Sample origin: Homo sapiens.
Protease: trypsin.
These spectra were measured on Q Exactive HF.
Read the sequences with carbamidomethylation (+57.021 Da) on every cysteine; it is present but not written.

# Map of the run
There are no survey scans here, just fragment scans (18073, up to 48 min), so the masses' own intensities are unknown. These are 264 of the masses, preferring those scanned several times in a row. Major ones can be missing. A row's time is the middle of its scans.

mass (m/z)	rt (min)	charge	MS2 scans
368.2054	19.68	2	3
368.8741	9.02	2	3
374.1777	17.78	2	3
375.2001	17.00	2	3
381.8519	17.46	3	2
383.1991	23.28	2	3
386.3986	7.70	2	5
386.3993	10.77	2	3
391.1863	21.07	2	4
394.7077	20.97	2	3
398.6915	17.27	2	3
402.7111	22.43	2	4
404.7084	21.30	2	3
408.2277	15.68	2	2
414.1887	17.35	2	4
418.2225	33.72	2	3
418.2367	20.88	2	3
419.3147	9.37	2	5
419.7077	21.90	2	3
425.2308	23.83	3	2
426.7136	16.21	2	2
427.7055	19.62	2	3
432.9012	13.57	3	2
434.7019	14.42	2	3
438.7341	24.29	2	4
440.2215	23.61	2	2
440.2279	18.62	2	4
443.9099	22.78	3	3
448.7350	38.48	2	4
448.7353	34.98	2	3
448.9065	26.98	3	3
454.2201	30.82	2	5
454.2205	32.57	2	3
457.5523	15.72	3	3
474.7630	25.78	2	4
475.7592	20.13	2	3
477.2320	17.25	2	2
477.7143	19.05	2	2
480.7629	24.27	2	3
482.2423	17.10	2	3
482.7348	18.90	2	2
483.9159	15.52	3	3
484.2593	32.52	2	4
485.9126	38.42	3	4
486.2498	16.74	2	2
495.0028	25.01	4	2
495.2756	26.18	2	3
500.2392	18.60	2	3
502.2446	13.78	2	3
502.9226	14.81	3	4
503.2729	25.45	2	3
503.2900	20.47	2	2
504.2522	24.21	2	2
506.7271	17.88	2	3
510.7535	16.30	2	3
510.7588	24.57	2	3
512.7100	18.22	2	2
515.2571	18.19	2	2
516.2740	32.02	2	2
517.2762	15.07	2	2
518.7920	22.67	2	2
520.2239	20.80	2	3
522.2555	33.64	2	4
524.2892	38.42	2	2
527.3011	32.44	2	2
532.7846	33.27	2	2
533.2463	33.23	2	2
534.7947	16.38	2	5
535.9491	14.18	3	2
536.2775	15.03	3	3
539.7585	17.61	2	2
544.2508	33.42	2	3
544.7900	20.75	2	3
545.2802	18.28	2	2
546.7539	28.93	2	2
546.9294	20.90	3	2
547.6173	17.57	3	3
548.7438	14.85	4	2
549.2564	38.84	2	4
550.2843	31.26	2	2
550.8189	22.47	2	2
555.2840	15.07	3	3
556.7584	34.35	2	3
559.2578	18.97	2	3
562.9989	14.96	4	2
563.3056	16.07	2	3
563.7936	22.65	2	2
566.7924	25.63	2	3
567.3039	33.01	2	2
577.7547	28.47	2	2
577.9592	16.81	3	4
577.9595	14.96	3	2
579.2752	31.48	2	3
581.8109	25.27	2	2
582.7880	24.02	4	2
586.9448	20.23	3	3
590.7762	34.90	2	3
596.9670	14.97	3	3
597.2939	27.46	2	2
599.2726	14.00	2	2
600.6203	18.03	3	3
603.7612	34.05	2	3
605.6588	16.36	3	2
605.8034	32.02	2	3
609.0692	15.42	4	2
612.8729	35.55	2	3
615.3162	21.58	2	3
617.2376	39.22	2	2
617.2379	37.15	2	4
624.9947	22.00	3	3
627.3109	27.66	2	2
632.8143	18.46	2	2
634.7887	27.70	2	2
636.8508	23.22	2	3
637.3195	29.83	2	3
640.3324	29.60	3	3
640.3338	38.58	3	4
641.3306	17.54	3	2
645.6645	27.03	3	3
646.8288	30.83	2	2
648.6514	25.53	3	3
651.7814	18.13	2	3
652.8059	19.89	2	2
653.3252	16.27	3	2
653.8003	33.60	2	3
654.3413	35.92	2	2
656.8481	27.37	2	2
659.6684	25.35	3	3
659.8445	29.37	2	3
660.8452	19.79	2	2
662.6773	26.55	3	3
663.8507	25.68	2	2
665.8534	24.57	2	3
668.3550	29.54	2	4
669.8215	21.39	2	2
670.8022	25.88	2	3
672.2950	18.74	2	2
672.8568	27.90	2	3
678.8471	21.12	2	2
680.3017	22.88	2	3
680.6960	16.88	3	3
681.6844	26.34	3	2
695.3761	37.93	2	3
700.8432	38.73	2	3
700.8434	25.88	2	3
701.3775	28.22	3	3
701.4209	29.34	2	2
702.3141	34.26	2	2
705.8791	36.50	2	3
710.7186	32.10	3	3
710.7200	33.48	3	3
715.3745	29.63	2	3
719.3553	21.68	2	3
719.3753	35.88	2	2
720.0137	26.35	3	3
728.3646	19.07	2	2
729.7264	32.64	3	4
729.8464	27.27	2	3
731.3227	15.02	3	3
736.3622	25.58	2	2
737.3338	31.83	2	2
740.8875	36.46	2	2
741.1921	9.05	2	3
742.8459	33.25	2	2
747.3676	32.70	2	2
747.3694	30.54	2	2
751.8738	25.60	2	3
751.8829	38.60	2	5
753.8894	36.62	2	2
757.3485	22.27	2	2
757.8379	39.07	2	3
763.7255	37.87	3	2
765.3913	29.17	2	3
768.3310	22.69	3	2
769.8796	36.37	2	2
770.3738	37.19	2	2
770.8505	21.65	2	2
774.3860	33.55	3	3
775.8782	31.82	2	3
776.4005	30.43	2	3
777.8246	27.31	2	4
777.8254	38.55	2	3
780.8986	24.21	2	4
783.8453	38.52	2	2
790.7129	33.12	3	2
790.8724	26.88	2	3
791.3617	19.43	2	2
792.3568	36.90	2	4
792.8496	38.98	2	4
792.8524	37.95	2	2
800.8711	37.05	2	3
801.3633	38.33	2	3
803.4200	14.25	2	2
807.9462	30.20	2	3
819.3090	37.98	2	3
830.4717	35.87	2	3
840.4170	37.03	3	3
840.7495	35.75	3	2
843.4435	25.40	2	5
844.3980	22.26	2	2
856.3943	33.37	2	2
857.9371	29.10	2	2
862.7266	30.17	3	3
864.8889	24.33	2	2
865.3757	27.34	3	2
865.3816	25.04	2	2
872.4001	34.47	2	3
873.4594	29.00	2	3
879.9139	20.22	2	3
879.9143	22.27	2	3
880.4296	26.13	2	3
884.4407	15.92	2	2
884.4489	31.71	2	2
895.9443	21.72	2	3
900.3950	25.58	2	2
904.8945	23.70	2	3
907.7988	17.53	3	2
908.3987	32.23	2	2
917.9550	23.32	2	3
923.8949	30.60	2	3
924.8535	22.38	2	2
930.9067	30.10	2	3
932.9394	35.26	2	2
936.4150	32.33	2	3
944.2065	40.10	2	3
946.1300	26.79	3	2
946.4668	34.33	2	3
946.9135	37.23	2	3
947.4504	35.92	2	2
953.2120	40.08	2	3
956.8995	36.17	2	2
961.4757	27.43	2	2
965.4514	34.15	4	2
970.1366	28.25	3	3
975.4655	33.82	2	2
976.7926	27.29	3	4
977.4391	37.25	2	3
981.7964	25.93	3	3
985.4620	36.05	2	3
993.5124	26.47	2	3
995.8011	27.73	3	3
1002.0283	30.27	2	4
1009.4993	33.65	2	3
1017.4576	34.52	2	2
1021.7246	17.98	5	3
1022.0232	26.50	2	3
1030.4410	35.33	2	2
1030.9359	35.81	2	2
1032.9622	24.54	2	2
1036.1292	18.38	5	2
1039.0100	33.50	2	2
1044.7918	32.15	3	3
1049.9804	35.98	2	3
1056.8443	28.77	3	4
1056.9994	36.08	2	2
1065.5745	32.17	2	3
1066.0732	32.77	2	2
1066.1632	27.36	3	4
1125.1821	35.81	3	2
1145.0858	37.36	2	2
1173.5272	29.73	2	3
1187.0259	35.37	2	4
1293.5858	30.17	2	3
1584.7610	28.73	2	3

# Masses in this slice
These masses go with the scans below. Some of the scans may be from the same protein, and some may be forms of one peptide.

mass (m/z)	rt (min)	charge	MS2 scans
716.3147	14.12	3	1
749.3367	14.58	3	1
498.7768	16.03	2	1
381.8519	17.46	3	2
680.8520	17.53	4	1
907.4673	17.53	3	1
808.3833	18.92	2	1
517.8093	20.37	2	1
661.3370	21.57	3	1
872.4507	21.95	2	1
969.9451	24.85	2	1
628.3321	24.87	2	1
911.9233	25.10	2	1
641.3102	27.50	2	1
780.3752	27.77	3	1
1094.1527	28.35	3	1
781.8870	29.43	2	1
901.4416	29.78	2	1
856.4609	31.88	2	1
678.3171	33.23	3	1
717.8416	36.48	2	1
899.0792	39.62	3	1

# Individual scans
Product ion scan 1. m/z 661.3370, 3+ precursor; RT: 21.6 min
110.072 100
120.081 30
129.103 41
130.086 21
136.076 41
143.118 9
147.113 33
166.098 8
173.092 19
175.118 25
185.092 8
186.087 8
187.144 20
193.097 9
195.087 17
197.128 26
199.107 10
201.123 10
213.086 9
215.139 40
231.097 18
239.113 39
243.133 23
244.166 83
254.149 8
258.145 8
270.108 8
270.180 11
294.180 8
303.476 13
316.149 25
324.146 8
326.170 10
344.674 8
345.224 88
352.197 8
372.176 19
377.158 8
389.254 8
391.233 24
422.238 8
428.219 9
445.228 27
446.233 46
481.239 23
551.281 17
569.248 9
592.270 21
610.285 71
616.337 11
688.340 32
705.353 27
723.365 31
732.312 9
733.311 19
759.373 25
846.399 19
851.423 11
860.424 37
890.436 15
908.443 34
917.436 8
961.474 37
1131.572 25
Peak labels:
147.113 → y1+ +K
294.180 → y2+ +F
422.238 → y3+ +Q
551.281 → y4+ +E
688.340 → y5+ +H
344.674 → y5++
759.373 → y6+ +A
860.424 → y7+ +T
961.474 → y8+ +T
1131.572 → y10+ +GL
239.113 → b2+ +HT
352.197 → b3+ +I
481.239 → b4+ +E
610.285 → b5+ +E
723.365 → b6+ +I
851.423 → b7+ +Q
908.443 → b8+ +G
129.103 → y1-H2O+
130.086 → y1-NH3+
592.270 → b5-H2O+
705.353 → b6-H2O+
890.436 → b8-H2O+
173.092 → int TA
186.087 → int QG
187.144 → int TI-CO
197.128 → int TI-H2O
215.139 → int TI
243.133 → int IE
372.176 → int IEE
110.072 → imm(H)
120.081 → imm(F)
Putative peptide: HTIEEIQGLTTAHEQFK (confidence 99%)
Source protein: Alpha-actinin-1 (ACTN1, P12814)

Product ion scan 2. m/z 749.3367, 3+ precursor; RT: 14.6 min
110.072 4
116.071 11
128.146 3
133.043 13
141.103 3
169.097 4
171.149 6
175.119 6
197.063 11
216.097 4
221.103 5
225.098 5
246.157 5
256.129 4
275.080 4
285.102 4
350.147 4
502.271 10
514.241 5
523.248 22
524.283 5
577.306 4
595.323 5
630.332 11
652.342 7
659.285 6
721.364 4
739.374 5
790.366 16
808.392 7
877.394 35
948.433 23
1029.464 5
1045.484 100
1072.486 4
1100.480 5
Peak labels:
175.119 → y1+ +R
246.157 → y2+ +A
502.271 → y4+ +QQ
630.332 → y5+ +Q
790.366 → y6+ +C
877.394 → y7+ +S
948.433 → y8+ +A
1045.484 → y9+ +P
523.248 → y9++
524.283 → b5+
595.323 → b6+ +A
652.342 → b7+ +G
739.374 → b8+ +S
1100.480 → b11+ +SCN
514.241 → y9-H2O++
577.306 → b6-H2O+
721.364 → b8-H2O+
808.392 → b9-H2O+
171.149 → a2+
1072.486 → a11+
141.103 → int PA-CO
169.097 → int PA
216.097 → int NT
225.098 → int SH
256.129 → int PAS
275.080 → int CN
110.072 → imm(H)
133.043 → imm(C(cam))
Putative peptide: VVSHTAGSSCNTPASCQQQAR (confidence 99%)
Source protein: Peptidoglycan recognition protein 1 (PGLYRP1, O75594)

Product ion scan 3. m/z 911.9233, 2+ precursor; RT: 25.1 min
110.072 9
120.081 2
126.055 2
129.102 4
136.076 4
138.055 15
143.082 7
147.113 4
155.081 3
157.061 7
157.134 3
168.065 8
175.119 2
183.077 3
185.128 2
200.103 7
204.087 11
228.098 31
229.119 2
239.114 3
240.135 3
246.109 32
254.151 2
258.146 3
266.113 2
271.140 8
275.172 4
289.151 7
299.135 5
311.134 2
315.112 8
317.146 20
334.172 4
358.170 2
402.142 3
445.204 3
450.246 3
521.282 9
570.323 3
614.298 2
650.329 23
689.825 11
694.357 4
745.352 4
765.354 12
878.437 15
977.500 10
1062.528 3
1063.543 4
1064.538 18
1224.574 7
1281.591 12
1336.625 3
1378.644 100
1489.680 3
Peak labels:
175.119 → y1+ +R
450.246 → y3+ +FQ
521.282 → y4+ +A
650.329 → y5+ +E
765.354 → y6+ +D
878.437 → y7+ +L
977.500 → y8+ +V
1064.538 → y9+ +S
1224.574 → y10+ +C
1281.591 → y11+ +G
1378.644 → y12+ +P
689.825 → y12++
246.109 → b3+ +SSA
317.146 → b4+ +A
445.204 → b5+ +Q
1489.680 → y13-NH3+
157.061 → b2-H2O+
228.098 → b3-H2O+
299.135 → b4-H2O+
289.151 → a4+
143.082 → int AA
155.081 → int PG
200.103 → int AQ
229.119 → int LD
271.140 → int AAQ
315.112 → int PGC
358.170 → int SAAQ
402.142 → int PGCS
614.298 → int PGCSVL
120.081 → imm(F)
Putative peptide: SSAAQPGCSVLDEAFQR (confidence 99%)
Source protein: Beta-hexosaminidase subunit alpha (HEXA, P06865)

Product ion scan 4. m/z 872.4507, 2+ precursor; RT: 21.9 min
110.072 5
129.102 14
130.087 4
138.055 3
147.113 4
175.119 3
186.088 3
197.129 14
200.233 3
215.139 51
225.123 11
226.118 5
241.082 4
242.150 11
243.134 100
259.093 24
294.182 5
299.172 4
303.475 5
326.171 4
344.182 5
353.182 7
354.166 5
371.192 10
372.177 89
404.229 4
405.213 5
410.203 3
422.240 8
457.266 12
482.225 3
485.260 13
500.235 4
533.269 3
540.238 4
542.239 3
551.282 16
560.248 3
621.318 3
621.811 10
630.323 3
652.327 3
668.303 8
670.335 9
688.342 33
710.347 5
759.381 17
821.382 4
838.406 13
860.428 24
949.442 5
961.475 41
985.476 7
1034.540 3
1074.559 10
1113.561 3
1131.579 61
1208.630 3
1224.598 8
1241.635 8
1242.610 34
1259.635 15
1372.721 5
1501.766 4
Against scan 1, this peptide measures about 238.10 Da lighter. Recurring here: scan 1's y2+, y3+, y4+, y5+, y6+, y7+, y8+ and y10+. Shifted by that mass: that scan's b4+ to 243.134 (b2+ here), b5+ to 372.177 (b3+ here), b6+ to 485.260 (b4+ here), b8+ to 670.335 (b6+ here).
Peak labels:
147.113 → y1+ +K
294.182 → y2+ +F
422.240 → y3+ +Q
551.282 → y4+ +E
688.342 → y5+ +H
759.381 → y6+ +A
860.428 → y7+ +T
961.475 → y8+ +T
1074.559 → y9+ +L
1131.579 → y10+ +G
1259.635 → y11+ +Q
630.323 → y11++
1372.721 → y12+ +I
1501.766 → y13+ +E
243.134 → b2+ +IE
372.177 → b3+ +E
485.260 → b4+ +I
670.335 → b6+ +QG
129.102 → y1-H2O+
130.087 → y1-NH3+
404.229 → y3-H2O+
405.213 → y3-NH3+
533.269 → y4-H2O+
1113.561 → y10-H2O+
1241.635 → y11-H2O+
1242.610 → y11-NH3+
621.318 → y11-H2O++
621.811 → y11-NH3++
225.123 → b2-H2O+
354.166 → b3-H2O+
652.327 → b6-H2O+
215.139 → a2+
344.182 → a3+
457.266 → a4+
186.088 → int QG
241.082 → int EE-H2O
242.150 → int IQ
259.093 → int EE
299.172 → int IQG
353.182 → int EIQ-H2O
371.192 → int EIQ
500.235 → int EEIQ
542.239 → int HEQF
110.072 → imm(H)
Putative peptide: IEEIQGLTTAHEQFK (confidence 99%)
Source protein: Alpha-actinin-1 (ACTN1, P12814)

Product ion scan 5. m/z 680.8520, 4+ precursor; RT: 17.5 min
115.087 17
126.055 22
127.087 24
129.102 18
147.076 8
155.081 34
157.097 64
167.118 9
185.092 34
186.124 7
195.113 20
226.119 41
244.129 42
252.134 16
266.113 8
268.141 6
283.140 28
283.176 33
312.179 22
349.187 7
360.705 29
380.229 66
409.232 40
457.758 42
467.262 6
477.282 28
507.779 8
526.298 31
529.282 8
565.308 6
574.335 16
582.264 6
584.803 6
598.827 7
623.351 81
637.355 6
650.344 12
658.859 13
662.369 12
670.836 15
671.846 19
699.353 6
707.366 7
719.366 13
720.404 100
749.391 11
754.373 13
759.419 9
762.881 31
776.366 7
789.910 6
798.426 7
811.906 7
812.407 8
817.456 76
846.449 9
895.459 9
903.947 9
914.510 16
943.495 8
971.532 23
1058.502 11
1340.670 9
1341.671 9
Peak labels: -
Putative peptide: none found

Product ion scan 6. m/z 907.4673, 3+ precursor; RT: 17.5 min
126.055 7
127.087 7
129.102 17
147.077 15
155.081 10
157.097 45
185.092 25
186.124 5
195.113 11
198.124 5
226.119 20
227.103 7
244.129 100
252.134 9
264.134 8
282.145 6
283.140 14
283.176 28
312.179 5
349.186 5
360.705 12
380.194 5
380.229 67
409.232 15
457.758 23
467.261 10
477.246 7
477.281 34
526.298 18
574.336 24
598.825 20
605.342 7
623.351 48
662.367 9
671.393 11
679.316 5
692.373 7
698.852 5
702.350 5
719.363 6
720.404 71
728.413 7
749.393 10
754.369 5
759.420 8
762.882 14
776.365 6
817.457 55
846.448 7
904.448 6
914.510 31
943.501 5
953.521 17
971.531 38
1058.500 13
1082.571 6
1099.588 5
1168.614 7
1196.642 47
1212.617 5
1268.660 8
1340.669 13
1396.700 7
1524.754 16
Peak labels: -
Putative peptide: unassigned

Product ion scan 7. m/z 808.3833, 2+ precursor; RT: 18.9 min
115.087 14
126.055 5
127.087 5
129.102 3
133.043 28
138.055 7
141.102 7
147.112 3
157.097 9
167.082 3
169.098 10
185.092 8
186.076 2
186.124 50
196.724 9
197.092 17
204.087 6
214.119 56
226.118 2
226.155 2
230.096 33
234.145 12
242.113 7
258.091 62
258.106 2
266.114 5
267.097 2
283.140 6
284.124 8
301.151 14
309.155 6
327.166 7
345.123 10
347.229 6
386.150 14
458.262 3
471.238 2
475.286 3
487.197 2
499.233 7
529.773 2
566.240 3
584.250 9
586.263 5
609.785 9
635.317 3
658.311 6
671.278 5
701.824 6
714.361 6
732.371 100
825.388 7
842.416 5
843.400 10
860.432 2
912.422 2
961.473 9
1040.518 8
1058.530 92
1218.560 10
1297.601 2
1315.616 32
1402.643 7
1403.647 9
Peak labels:
147.112 → y1+ +K
234.145 → y2+ +S
347.229 → y3+ +L
475.286 → y4+ +Q
635.317 → y5+ +C
732.371 → y6+ +P
860.432 → y7+ +Q
961.473 → y8+ +T
1058.530 → y9+ +P
529.773 → y9++
1218.560 → y10+ +C
609.785 → y10++
1315.616 → y11+ +P
658.311 → y11++
1402.643 → y12+ +S
701.824 → y12++
214.119 → b2+ +NV
301.151 → b3+ +S
129.102 → y1-H2O+
458.262 → y4-NH3+
714.361 → y6-H2O+
842.416 → y7-H2O+
843.400 → y7-NH3+
1040.518 → y9-H2O+
1297.601 → y11-H2O+
197.092 → b2-NH3+
283.140 → b3-H2O+
284.124 → b3-NH3+
186.124 → a2+
157.097 → int SP-CO
167.082 → int SP-H2O
185.092 → int SP
226.118 → int QP
230.096 → int PC-CO
258.091 → int PC
309.155 → int PTQ-H2O
327.166 → int PTQ
345.123 → int SPC
386.150 → int QPC
487.197 → int CPTQ
499.233 → int PCQL
584.250 → int PCPTQ
586.263 → int PCQLS
133.043 → imm(C(cam))
1403.647 → y12+ iso1
Putative peptide: NVSPCPTQPCQLSK (confidence 99%)
Source protein: NPC intracellular cholesterol transporter 2 (NPC2, P61916)

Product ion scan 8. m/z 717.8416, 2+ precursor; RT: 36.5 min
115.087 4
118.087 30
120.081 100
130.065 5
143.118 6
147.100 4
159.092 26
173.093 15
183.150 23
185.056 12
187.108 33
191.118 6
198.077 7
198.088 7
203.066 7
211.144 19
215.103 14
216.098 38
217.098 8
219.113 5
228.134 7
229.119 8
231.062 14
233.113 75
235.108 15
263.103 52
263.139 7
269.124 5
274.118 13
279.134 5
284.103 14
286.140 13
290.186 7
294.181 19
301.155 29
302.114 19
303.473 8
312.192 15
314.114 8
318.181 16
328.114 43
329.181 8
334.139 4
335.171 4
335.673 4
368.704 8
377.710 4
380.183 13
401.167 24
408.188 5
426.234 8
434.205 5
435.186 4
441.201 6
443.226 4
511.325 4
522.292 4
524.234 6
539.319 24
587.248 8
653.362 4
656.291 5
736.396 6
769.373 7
Peak labels:
118.087 → y1+ +V
233.113 → y2+ +D
380.183 → y3+ +F
231.062 → b2+ +DD
328.114 → b3+ +P
441.201 → b4+ +L
656.291 → b6+ +TN
769.373 → b7+ +L
215.103 → y2-H2O+
524.234 → b5-H2O+
203.066 → a2+
294.181 → int PLT-H2O
312.192 → int PLT
329.181 → int LTN
334.139 → int AFD
426.234 → int PLTN
434.205 → int NTAF
435.186 → int TAFD
443.226 → int TNLN
539.319 → int PLTNL
653.362 → int PLTNLN
120.081 → imm(F)
Putative peptide: DDPLTNLNTAFDV (confidence 99%)
Source protein: Alpha-actinin-1 (ACTN1, P12814)

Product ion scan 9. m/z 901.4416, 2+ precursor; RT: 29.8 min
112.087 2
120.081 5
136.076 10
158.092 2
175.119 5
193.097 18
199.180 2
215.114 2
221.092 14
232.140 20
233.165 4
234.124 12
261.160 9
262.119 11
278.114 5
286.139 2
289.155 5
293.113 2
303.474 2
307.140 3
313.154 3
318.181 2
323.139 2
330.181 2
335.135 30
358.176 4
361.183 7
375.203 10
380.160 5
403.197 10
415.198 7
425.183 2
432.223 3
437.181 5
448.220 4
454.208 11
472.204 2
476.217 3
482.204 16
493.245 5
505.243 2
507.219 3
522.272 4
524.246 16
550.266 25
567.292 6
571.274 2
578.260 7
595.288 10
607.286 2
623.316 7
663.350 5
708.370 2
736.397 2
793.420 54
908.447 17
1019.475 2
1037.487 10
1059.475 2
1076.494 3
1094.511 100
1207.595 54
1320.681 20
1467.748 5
Peak labels:
175.119 → y1+ +R
232.140 → y2+ +G
361.183 → y3+ +E
524.246 → y4+ +Y
623.316 → y5+ +V
736.397 → y6+ +L
793.420 → y7+ +G
908.447 → y8+ +D
1037.487 → y9+ +E
1094.511 → y10+ +G
1207.595 → y11+ +I
1320.681 → y12+ +L
1467.748 → y13+ +F
221.092 → b2+ +GY
335.135 → b3+ +N
482.204 → b4+ +F
595.288 → b5+ +L
708.370 → b6+ +I
158.092 → y1-NH3+
215.114 → y2-NH3+
507.219 → y4-NH3+
1019.475 → y9-H2O+
1076.494 → y10-H2O+
578.260 → b5-NH3+
193.097 → a2+
307.140 → a3+
454.208 → a4+
567.292 → a5+
233.165 → int FL-CO
234.124 → int NF-CO
261.160 → int FL
262.119 → int NF
278.114 → int YN
286.139 → int DGL
293.113 → int YE
375.203 → int NFL
425.183 → int YNF
112.087 → imm(R-NH3)
120.081 → imm(F)
136.076 → imm(Y)
Putative peptide: GYNFLIGEDGLVYEGR (confidence 99%)
Source protein: Peptidoglycan recognition protein 1 (PGLYRP1, O75594)

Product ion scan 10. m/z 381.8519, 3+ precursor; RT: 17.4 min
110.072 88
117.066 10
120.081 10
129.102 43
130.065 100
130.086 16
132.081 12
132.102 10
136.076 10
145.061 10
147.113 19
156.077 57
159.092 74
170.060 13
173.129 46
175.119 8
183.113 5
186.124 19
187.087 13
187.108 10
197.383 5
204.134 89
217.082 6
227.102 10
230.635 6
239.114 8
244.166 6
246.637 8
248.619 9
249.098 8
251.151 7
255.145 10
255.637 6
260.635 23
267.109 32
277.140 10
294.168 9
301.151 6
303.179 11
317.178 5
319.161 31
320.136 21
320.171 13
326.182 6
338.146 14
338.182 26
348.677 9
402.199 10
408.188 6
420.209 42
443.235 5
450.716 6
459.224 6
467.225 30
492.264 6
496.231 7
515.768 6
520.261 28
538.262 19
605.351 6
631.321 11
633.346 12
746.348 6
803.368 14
Peak labels:
147.113 → y1+ +K
204.134 → y2+ +G
319.161 → y3+ +D
420.209 → y4+ +T
338.182 → b3+ +SIH
467.225 → b4+ +E
538.262 → b5+ +A
129.102 → y1-H2O+
130.086 → y1-NH3+
186.124 → y2-H2O+
187.108 → y2-NH3+
301.151 → y3-H2O+
402.199 → y4-H2O+
183.113 → b2-H2O+
320.171 → b3-H2O+
173.129 → a2+
217.082 → int TD
239.114 → int HE-CO
249.098 → int HE-H2O
251.151 → int IH
267.109 → int HE
320.136 → int HEA-H2O
338.146 → int HEA
110.072 → imm(H)
159.092 → imm(W)
Putative peptide: SIHEAWTDGK (confidence 99%)
Source protein: Alpha-actinin-1 (ACTN1, P12814) (or a close relative)

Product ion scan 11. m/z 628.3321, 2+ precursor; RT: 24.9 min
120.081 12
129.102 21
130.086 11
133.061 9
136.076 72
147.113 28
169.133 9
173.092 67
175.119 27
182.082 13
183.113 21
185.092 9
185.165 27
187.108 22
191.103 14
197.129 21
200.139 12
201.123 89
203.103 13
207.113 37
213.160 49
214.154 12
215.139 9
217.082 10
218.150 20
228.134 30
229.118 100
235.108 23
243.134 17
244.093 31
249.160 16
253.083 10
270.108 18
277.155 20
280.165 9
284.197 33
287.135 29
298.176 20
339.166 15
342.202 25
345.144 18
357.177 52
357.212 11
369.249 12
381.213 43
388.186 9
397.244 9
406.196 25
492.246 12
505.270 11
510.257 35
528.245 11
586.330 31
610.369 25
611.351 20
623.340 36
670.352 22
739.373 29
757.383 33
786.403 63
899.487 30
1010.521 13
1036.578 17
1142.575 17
Peak labels:
147.113 → y1+ +K
218.150 → y2+ +A
381.213 → y3+ +Y
510.257 → y4+ +E
623.340 → y5+ +L
786.403 → y6+ +Y
899.487 → y7+ +L
1142.575 → y9+ +DQ
229.118 → b2+ +ID
357.177 → b3+ +Q
129.102 → y1-H2O+
130.086 → y1-NH3+
200.139 → y2-H2O+
492.246 → y4-H2O+
1010.521 → y8-NH3+
505.270 → y8-H2O++
339.166 → b3-H2O+
201.123 → a2+
207.113 → int YA-CO
215.139 → int LE-CO
235.108 → int YA
243.134 → int LE
244.093 → int DQ
249.160 → int LY-CO
277.155 → int LY
388.186 → int YLE-H2O
406.196 → int YLE
136.076 → imm(Y)
Putative peptide: IDQLYLEYAK (confidence 99%)
Source protein: Alpha-actinin-1 (ACTN1, P12814)

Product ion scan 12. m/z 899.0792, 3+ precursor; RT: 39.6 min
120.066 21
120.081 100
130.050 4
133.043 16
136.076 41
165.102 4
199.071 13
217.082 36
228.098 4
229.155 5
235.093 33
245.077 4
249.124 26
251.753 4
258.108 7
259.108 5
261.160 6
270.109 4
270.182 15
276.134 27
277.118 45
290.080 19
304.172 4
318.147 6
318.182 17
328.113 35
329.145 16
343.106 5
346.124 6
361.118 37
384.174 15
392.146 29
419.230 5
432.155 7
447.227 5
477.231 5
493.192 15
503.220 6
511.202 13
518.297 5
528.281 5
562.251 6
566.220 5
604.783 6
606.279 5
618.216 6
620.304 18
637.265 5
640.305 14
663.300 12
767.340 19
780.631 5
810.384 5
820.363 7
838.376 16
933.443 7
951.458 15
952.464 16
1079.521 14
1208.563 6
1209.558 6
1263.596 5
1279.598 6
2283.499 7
Peak labels:
120.066 → y1+ +T
235.093 → y2+ +D
511.202 → y4+ +FE
276.134 → b2+ +FQ
620.304 → b6+
767.340 → b7+ +M(ox)
838.376 → b8+ +A
951.458 → b9+ +L
1079.521 → b10+ +Q
1208.563 → b11+ +E
1279.598 → b12+ +A
217.082 → y2-H2O+
346.124 → y3-H2O+
493.192 → y4-H2O+
606.279 → y5-H2O+
663.300 → y6-H2O+
259.108 → b2-NH3+
503.220 → b5-H2O+
820.363 → b8-H2O+
933.443 → b9-H2O+
810.384 → a8+
245.077 → int ED
249.124 → int FE-CO
258.108 → int QE
261.160 → int LF
270.182 → int LVG
277.118 → int FE
290.080 → int CE
318.147 → int AVM(ox)
318.182 → int GLF
329.145 → int QEA
343.106 → int EAC-H2O
361.118 → int EAC
392.146 → int FED
432.155 → int ACEA
447.227 → int GLFE
477.231 → int EAYL
120.081 → imm(F)
133.043 → imm(C(cam))
136.076 → imm(Y)
952.464 → b9+ iso1
1209.558 → b11+ iso1
Putative peptide: FQSSAVM(ox)ALQEACEAYLVGLFEDT (confidence 90%)
Source protein: Histone H3.1 (H3C1, P68431)

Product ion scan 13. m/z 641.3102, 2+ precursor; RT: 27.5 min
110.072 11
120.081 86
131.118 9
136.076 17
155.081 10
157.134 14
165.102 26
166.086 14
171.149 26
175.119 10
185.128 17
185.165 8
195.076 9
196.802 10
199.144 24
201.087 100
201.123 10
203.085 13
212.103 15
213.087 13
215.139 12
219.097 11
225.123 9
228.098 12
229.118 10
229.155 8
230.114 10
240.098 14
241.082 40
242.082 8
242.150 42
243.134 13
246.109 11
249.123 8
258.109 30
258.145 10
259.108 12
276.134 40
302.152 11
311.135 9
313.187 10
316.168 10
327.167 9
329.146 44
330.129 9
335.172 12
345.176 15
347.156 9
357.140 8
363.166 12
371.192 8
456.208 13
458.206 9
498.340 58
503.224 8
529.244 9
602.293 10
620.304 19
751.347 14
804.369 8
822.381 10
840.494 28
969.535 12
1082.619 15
Peak labels:
219.097 → y2+ +EA
347.156 → y3+ +Q
276.134 → b2+ +FQ
363.166 → b3+ +S
620.304 → b6+ +SAV
751.347 → b7+ +M
822.381 → b8+ +A
201.087 → y2-H2O+
329.146 → y3-H2O+
330.129 → y3-NH3+
259.108 → b2-NH3+
503.224 → b5-H2O+
602.293 → b6-H2O+
804.369 → b8-H2O+
335.172 → a3+
228.098 → int SSA-H2O
246.109 → int SSA
258.145 → int SAV
302.152 → int AVM
313.187 → int ALQ
316.168 → int MAL
345.176 → int SSAV
371.192 → int LQE
120.081 → imm(F)
Putative peptide: FQSSAVMALQEA (confidence 99%)
Source protein: Histone H3.1 (H3C1, P68431) (or a close relative)

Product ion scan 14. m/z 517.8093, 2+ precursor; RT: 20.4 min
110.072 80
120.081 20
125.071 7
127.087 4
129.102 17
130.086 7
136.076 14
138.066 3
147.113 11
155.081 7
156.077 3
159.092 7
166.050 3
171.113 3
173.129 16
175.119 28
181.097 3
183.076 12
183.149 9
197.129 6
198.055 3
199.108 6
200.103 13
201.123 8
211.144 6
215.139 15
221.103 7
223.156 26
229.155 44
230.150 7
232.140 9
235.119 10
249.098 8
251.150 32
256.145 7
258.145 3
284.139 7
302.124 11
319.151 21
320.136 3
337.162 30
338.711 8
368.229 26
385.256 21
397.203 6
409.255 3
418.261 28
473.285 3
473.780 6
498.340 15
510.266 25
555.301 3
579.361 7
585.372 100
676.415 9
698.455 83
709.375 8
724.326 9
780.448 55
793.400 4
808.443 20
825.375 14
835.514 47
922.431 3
Peak labels:
175.119 → y1+ +R
385.256 → y3+ +PL
498.340 → y4+ +L
585.372 → y5+ +S
698.455 → y6+ +L
835.514 → y7+ +H
418.261 → y7++
200.103 → b2+ +AQ
337.162 → b3+ +H
368.229 → y3-NH3+
409.255 → y7-H2O++
473.285 → y8-H2O++
473.780 → y8-NH3++
183.076 → b2-NH3+
319.151 → b3-H2O+
320.136 → b3-NH3+
173.129 → int LS-CO
183.149 → int LP-CO
201.123 → int LS
211.144 → int LP
223.156 → int HL-CO
251.150 → int HL
110.072 → imm(H)
Putative peptide: AQHLSLPLR (confidence 99%)
Source protein: Peptidoglycan recognition protein 1 (PGLYRP1, O75594)

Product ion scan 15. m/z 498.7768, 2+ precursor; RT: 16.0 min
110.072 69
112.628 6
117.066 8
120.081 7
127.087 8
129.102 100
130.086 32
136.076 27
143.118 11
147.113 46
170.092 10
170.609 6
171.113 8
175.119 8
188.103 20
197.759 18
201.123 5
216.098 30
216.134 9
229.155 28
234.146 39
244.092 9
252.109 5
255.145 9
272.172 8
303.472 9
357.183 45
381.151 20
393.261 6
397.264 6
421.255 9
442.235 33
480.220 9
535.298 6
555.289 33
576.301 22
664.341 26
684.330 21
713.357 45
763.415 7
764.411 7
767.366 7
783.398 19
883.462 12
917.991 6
Peak labels:
147.113 → y1+ +K
234.146 → y2+ +S
576.301 → y5+ +NEV
713.357 → y6+ +H
357.183 → y6++
883.462 → y8+ +GI
442.235 → y8++
171.113 → b2+ +LG
421.255 → b4+ +IH
535.298 → b5+ +N
664.341 → b6+ +E
763.415 → b7+ +V
129.102 → y1-H2O+
130.086 → y1-NH3+
216.134 → y2-H2O+
143.118 → a2+
393.261 → a4+
216.098 → int NE-CO
244.092 → int NE
252.109 → int HN
381.151 → int HNE
480.220 → int HNEV
110.072 → imm(H)
Putative peptide: LGIHNEVSK (confidence 99%)
Source protein: Alpha-actinin-1 (ACTN1, P12814)

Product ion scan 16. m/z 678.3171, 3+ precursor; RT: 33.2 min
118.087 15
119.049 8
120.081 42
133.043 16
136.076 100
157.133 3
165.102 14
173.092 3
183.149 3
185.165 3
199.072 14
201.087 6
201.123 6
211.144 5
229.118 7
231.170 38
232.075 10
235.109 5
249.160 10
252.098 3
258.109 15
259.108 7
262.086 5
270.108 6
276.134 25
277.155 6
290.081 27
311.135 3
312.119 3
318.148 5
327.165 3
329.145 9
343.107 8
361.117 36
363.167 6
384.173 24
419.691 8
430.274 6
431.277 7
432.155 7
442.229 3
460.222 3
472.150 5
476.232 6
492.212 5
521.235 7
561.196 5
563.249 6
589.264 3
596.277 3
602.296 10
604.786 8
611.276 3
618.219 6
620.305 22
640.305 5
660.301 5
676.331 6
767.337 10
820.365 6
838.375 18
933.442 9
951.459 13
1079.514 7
Against scan 12, this peptide measures about 662.29 Da lighter. The peaks in common include scan 12's b2+, b6+, b7+, b8+, b9+ and b10+.
Peak labels:
118.087 → y1+ +V
231.170 → y2+ +L
276.134 → b2+ +FQ
363.167 → b3+ +S
521.235 → b5+ +SA
620.305 → b6+ +V
767.337 → b7+ +M(ox)
838.375 → b8+ +A
951.459 → b9+ +L
1079.514 → b10+ +Q
259.108 → b2-NH3+
602.296 → b6-H2O+
820.365 → b8-H2O+
933.442 → b9-H2O+
173.092 → int EA-CO
201.087 → int EA
232.075 → int AC
235.109 → int AY
249.160 → int YL-CO
258.109 → int QE
262.086 → int CE-CO
277.155 → int YL
290.081 → int CE
311.135 → int QEA-H2O
318.148 → int AVM(ox)
329.145 → int QEA
343.107 → int EAC-H2O
361.117 → int EAC
432.155 → int ACEA
442.229 → int ALQE
460.222 → int M(ox)ALQ
120.081 → imm(F)
133.043 → imm(C(cam))
136.076 → imm(Y)
Putative peptide: FQSSAVM(ox)ALQEACEAYLV (confidence 99%)
Source protein: Histone H3.1 (H3C1, P68431)

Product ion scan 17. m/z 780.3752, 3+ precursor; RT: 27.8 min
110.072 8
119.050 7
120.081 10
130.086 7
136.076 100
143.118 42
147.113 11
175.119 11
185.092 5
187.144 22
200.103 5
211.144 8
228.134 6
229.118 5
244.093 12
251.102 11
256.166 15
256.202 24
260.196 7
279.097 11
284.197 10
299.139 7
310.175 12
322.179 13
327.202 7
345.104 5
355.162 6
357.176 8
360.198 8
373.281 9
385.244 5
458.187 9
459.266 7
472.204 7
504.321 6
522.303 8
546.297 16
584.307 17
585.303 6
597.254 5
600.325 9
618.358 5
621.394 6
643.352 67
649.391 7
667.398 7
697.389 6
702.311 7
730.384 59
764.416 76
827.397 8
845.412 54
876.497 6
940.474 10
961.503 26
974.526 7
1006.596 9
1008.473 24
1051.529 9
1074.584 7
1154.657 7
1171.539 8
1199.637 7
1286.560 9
Peak labels:
175.119 → y1+ +R
360.198 → y3+ +NA
459.266 → y4+ +V
546.297 → y5+ +S
643.352 → y6+ +P
322.179 → y6++
730.384 → y7+ +S
845.412 → y8+ +D
1008.473 → y9+ +Y
1171.539 → y10+ +Y
1286.560 → y11+ +D
256.166 → b3+ +AAI
327.202 → b4+ +A
584.307 → b6+ +QE
697.389 → b7+ +L
940.474 → b9+ +NE
827.397 → y8-H2O+
185.092 → int SP
200.103 → int AQ
228.134 → int LN
229.118 → int LD
244.093 → int NE
251.102 → int DY-CO
279.097 → int DY
357.176 → int ELN
472.204 → int NELD
136.076 → imm(Y)
Putative peptide: AAIAQELNELDYYDSPSVNAR (confidence 99%)
Source protein: Alpha-actinin-1 (ACTN1, P12814)

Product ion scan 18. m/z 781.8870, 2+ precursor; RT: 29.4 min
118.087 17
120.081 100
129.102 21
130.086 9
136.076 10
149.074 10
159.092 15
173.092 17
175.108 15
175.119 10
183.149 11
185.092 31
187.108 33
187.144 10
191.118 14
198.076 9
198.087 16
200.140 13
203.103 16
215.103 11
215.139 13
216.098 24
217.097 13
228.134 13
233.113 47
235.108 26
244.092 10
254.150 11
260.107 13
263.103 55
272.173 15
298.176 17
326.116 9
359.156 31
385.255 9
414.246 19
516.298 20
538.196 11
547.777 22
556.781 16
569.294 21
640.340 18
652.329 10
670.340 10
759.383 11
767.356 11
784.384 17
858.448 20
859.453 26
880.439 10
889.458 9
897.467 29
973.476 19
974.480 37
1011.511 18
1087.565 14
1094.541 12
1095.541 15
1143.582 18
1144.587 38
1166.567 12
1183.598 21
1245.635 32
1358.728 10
Relative to scan 8, this peptide measures about 128.09 Da heavier. Recurring here: that scan's y1+ and y2+. Shifted by that mass: scan 8's b2+ to 359.156 (b3+ here), b4+ to 569.294 (b5+ here), b6+ to 784.384 (b7+ here), b7+ to 897.467 (b8+ here).
Peak labels:
118.087 → y1+ +V
233.113 → y2+ +D
359.156 → b3+ +KDD
569.294 → b5+ +PL
670.340 → b6+ +T
784.384 → b7+ +N
897.467 → b8+ +L
1011.511 → b9+ +N
556.781 → b10++ +T
1183.598 → b11+ +A
215.103 → y2-H2O+
652.329 → b6-H2O+
767.356 → b7-NH3+
880.439 → b8-NH3+
1094.541 → b10-H2O+
1095.541 → b10-NH3+
547.777 → b10-H2O++
1166.567 → b11-NH3+
120.081 → imm(F)
Putative peptide: KDDPLTNLNTAFDV (confidence 99%)
Source protein: Alpha-actinin-1 (ACTN1, P12814)

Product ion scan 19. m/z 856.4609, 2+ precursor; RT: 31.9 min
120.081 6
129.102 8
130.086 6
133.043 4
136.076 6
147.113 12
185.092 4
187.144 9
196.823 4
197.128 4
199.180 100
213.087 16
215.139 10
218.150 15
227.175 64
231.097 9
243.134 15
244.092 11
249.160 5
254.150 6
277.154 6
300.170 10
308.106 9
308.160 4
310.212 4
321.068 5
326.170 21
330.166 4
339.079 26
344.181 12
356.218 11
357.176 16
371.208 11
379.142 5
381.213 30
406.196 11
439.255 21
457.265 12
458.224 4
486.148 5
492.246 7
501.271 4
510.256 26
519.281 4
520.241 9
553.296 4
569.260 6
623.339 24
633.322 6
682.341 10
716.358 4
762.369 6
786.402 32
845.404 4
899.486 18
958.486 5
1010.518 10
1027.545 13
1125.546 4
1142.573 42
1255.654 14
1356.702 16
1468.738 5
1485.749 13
Relative to scan 11, the neutral mass is about 456.26 Da heavier. Shared peaks include that scan's y1+, y2+, y3+, y4+, y5+, y6+, y7+ and y9+.
Peak labels:
147.113 → y1+ +K
218.150 → y2+ +A
381.213 → y3+ +Y
510.256 → y4+ +E
623.339 → y5+ +L
786.402 → y6+ +Y
899.486 → y7+ +L
1027.545 → y8+ +Q
1142.573 → y9+ +D
1255.654 → y10+ +I
1356.702 → y11+ +T
1485.749 → y12+ +E
227.175 → b2+ +LL
356.218 → b3+ +E
457.265 → b4+ +T
129.102 → y1-H2O+
130.086 → y1-NH3+
492.246 → y4-H2O+
1010.518 → y8-NH3+
1125.546 → y9-NH3+
439.255 → b4-H2O+
199.180 → a2+
187.144 → int TI-CO
197.128 → int TI-H2O
213.087 → int ET-H2O
215.139 → int TI
231.097 → int ET
243.134 → int LE
244.092 → int DQ
249.160 → int LY-CO
277.154 → int LY
326.170 → int LET-H2O
330.166 → int TID
344.181 → int LET
357.176 → int IDQ
406.196 → int YLE
458.224 → int TIDQ
519.281 → int LYLE
520.241 → int DQLY
569.260 → int YLEY
136.076 → imm(Y)
Putative peptide: LLETIDQLYLEYAK (confidence 99%)
Source protein: Alpha-actinin-1 (ACTN1, P12814)

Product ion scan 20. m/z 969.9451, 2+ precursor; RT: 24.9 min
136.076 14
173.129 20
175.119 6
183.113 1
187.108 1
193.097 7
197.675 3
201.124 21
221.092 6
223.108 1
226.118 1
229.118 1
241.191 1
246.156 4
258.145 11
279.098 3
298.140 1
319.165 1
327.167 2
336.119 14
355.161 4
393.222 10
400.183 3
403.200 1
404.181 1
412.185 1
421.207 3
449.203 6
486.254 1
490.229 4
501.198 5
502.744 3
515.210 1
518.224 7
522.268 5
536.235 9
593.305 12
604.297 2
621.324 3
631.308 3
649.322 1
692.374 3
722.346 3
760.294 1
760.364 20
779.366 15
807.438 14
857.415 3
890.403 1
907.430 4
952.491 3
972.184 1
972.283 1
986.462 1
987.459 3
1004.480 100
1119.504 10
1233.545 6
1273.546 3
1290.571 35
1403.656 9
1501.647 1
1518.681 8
Peak labels:
175.119 → y1+ +R
246.156 → y2+ +A
393.222 → y3+ +F
522.268 → y4+ +E
593.305 → y5+ +A
722.346 → y6+ +E
779.366 → y7+ +G
907.430 → y8+ +Q
1004.480 → y9+ +P
502.744 → y9++
1119.504 → y10+ +D
1233.545 → y11+ +N
1290.571 → y12+ +G
1403.656 → y13+ +I
1518.681 → y14+ +D
201.124 → b2+ +SL
258.145 → b3+ +G
421.207 → b4+ +Y
536.235 → b5+ +D
649.322 → b6+ +I
890.403 → y8-NH3+
986.462 → y9-H2O+
987.459 → y9-NH3+
1273.546 → y12-NH3+
1501.647 → y14-NH3+
183.113 → b2-H2O+
403.200 → b4-H2O+
518.224 → b5-H2O+
631.308 → b6-H2O+
173.129 → a2+
621.324 → a6+
193.097 → int GY-CO
221.092 → int GY
226.118 → int PQ
229.118 → int DI
279.098 → int YD
336.119 → int GYD
400.183 → int DIGN
412.185 → int PQGE
449.203 → int LGYD
136.076 → imm(Y)
Putative peptide: SLGYDIGNDPQGEAEFAR (confidence 99%)
Source protein: Alpha-actinin-1 (ACTN1, P12814)

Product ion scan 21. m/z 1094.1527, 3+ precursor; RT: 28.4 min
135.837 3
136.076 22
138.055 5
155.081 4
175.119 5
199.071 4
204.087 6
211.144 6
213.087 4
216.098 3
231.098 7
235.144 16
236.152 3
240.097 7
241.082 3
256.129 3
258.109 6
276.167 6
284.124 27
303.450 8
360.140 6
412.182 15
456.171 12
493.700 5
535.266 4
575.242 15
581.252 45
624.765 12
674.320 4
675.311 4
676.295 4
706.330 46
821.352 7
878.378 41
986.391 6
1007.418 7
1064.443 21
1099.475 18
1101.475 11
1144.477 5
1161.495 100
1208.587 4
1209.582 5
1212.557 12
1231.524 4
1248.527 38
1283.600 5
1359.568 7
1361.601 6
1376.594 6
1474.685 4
Peak labels:
175.119 → y1+ +R
276.167 → y2+ +T
535.266 → y4+ +CV
706.330 → y6+ +GN
821.352 → y7+ +D
878.378 → y8+ +G
1007.418 → y9+ +E
1064.443 → y10+ +G
1161.495 → y11+ +P
581.252 → y11++
624.765 → y12++ +S
1376.594 → y13+ +Q
674.320 → b6+
1101.475 → b9+ +YTY
1248.527 → b10+ +M(ox)
1361.601 → b11+ +L
1474.685 → b12+ +L
1144.477 → y11-NH3+
1359.568 → y13-NH3+
235.144 → a2+
155.081 → int PG
213.087 → int TE-H2O
216.098 → int QS
231.098 → int TE
240.097 → int EQ-H2O
258.109 → int EQ
284.124 → int PGE
360.140 → int TEE
412.182 → int PGEQ
456.171 → int PGEGD
575.242 → int PGEQY
676.295 → int PGEQYT
136.076 → imm(Y)
Putative peptide: VYPGEQYTYM(ox)LLATEEQSPGEGDGNCVTR (confidence 98%)
Source protein: Ceruloplasmin (CP, P00450)

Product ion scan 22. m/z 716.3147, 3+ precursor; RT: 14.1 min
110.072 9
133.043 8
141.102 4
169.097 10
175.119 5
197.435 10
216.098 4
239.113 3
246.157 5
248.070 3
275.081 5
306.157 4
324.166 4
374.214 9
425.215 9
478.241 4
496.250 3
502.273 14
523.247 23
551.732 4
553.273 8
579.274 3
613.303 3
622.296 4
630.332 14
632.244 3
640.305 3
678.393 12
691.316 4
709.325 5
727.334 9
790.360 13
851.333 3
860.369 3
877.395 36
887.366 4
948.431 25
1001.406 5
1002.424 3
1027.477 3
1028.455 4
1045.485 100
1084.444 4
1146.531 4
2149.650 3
Relative to scan 2, this peptide measures about 99.07 Da lighter. Recurring here: that scan's y2+, y4+, y5+, y6+, y7+, y8+, y9+ and y9++. Moved by the same mass: that scan's b5+ to 425.215 (b4+ here), b6+ to 496.250 (b5+ here), b7+ to 553.273 (b6+ here), b8+ to 640.305 (b7+ here), b11+ to 1001.406 (b10+ here).
Peak labels:
175.119 → y1+ +R
246.157 → y2+ +A
374.214 → y3+ +Q
502.273 → y4+ +Q
630.332 → y5+ +Q
790.360 → y6+ +C
877.395 → y7+ +S
948.431 → y8+ +A
1045.485 → y9+ +P
523.247 → y9++
1146.531 → y10+ +T
324.166 → b3+ +VSH
425.215 → b4+ +T
496.250 → b5+ +A
553.273 → b6+ +G
640.305 → b7+ +S
727.334 → b8+ +S
887.366 → b9+ +C
1001.406 → b10+ +N
551.732 → b11++ +T
613.303 → y5-NH3+
860.369 → y7-NH3+
1027.477 → y9-H2O+
1028.455 → y9-NH3+
169.097 → b2-H2O+
306.157 → b3-H2O+
478.241 → b5-H2O+
622.296 → b7-H2O+
709.325 → b8-H2O+
1084.444 → b11-H2O+
216.098 → int NT
239.113 → int HT
248.070 → int SC
275.081 → int CN
110.072 → imm(H)
133.043 → imm(C(cam))
Putative peptide: VSHTAGSSCNTPASCQQQAR (confidence 99%)
Source protein: Peptidoglycan recognition protein 1 (PGLYRP1, O75594)

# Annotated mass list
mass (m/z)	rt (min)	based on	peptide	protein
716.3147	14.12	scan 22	VSHTAGSSCNTPASCQQQAR	PGLYRP1
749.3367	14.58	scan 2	VVSHTAGSSCNTPASCQQQAR	PGLYRP1
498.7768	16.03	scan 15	LGIHNEVSK	ACTN1
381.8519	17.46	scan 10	SIHEAWTDGK	ACTN1 (or a close relative)
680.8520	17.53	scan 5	not assigned	-
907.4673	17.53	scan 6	not assigned	-
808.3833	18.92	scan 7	NVSPCPTQPCQLSK	NPC2
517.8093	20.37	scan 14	AQHLSLPLR	PGLYRP1
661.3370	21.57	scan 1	HTIEEIQGLTTAHEQFK	ACTN1
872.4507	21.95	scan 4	IEEIQGLTTAHEQFK	ACTN1
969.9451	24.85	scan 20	SLGYDIGNDPQGEAEFAR	ACTN1
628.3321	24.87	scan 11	IDQLYLEYAK	ACTN1
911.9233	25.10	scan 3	SSAAQPGCSVLDEAFQR	HEXA
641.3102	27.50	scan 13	FQSSAVMALQEA	H3C1 (or a close relative)
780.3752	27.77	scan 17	AAIAQELNELDYYDSPSVNAR	ACTN1
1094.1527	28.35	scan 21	VYPGEQYTYM(ox)LLATEEQSPGEGDGNCVTR	CP
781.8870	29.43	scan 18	KDDPLTNLNTAFDV	ACTN1
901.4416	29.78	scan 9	GYNFLIGEDGLVYEGR	PGLYRP1
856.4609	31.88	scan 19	LLETIDQLYLEYAK	ACTN1
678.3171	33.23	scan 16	FQSSAVM(ox)ALQEACEAYLV	H3C1
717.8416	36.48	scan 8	DDPLTNLNTAFDV	ACTN1
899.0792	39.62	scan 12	FQSSAVM(ox)ALQEACEAYLVGLFEDT	H3C1

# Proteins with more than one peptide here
- Scans 1, 4, 8, 10, 11, 15, 17, 18, 19 and 20: 10 peptides of Alpha-actinin-1 (ACTN1, P12814). These scans cover residues 198-211, 404-413, 455-475, 503-516, 539-555, 569-577 and 777-794 of its 892 residues. 1 of the peptides could also come from a close relative.
- Scans 2, 9, 14 and 22: 4 peptides of Peptidoglycan recognition protein 1 (PGLYRP1, O75594). These scans cover residues 47-55, 58-78 and 94-109 of its 196 residues.
- Scans 12, 13 and 16: 3 peptides of Histone H3.1 (H3C1, P68431). These scans cover residues 85-108 of its 136 residues. 1 of the peptides could also come from a close relative.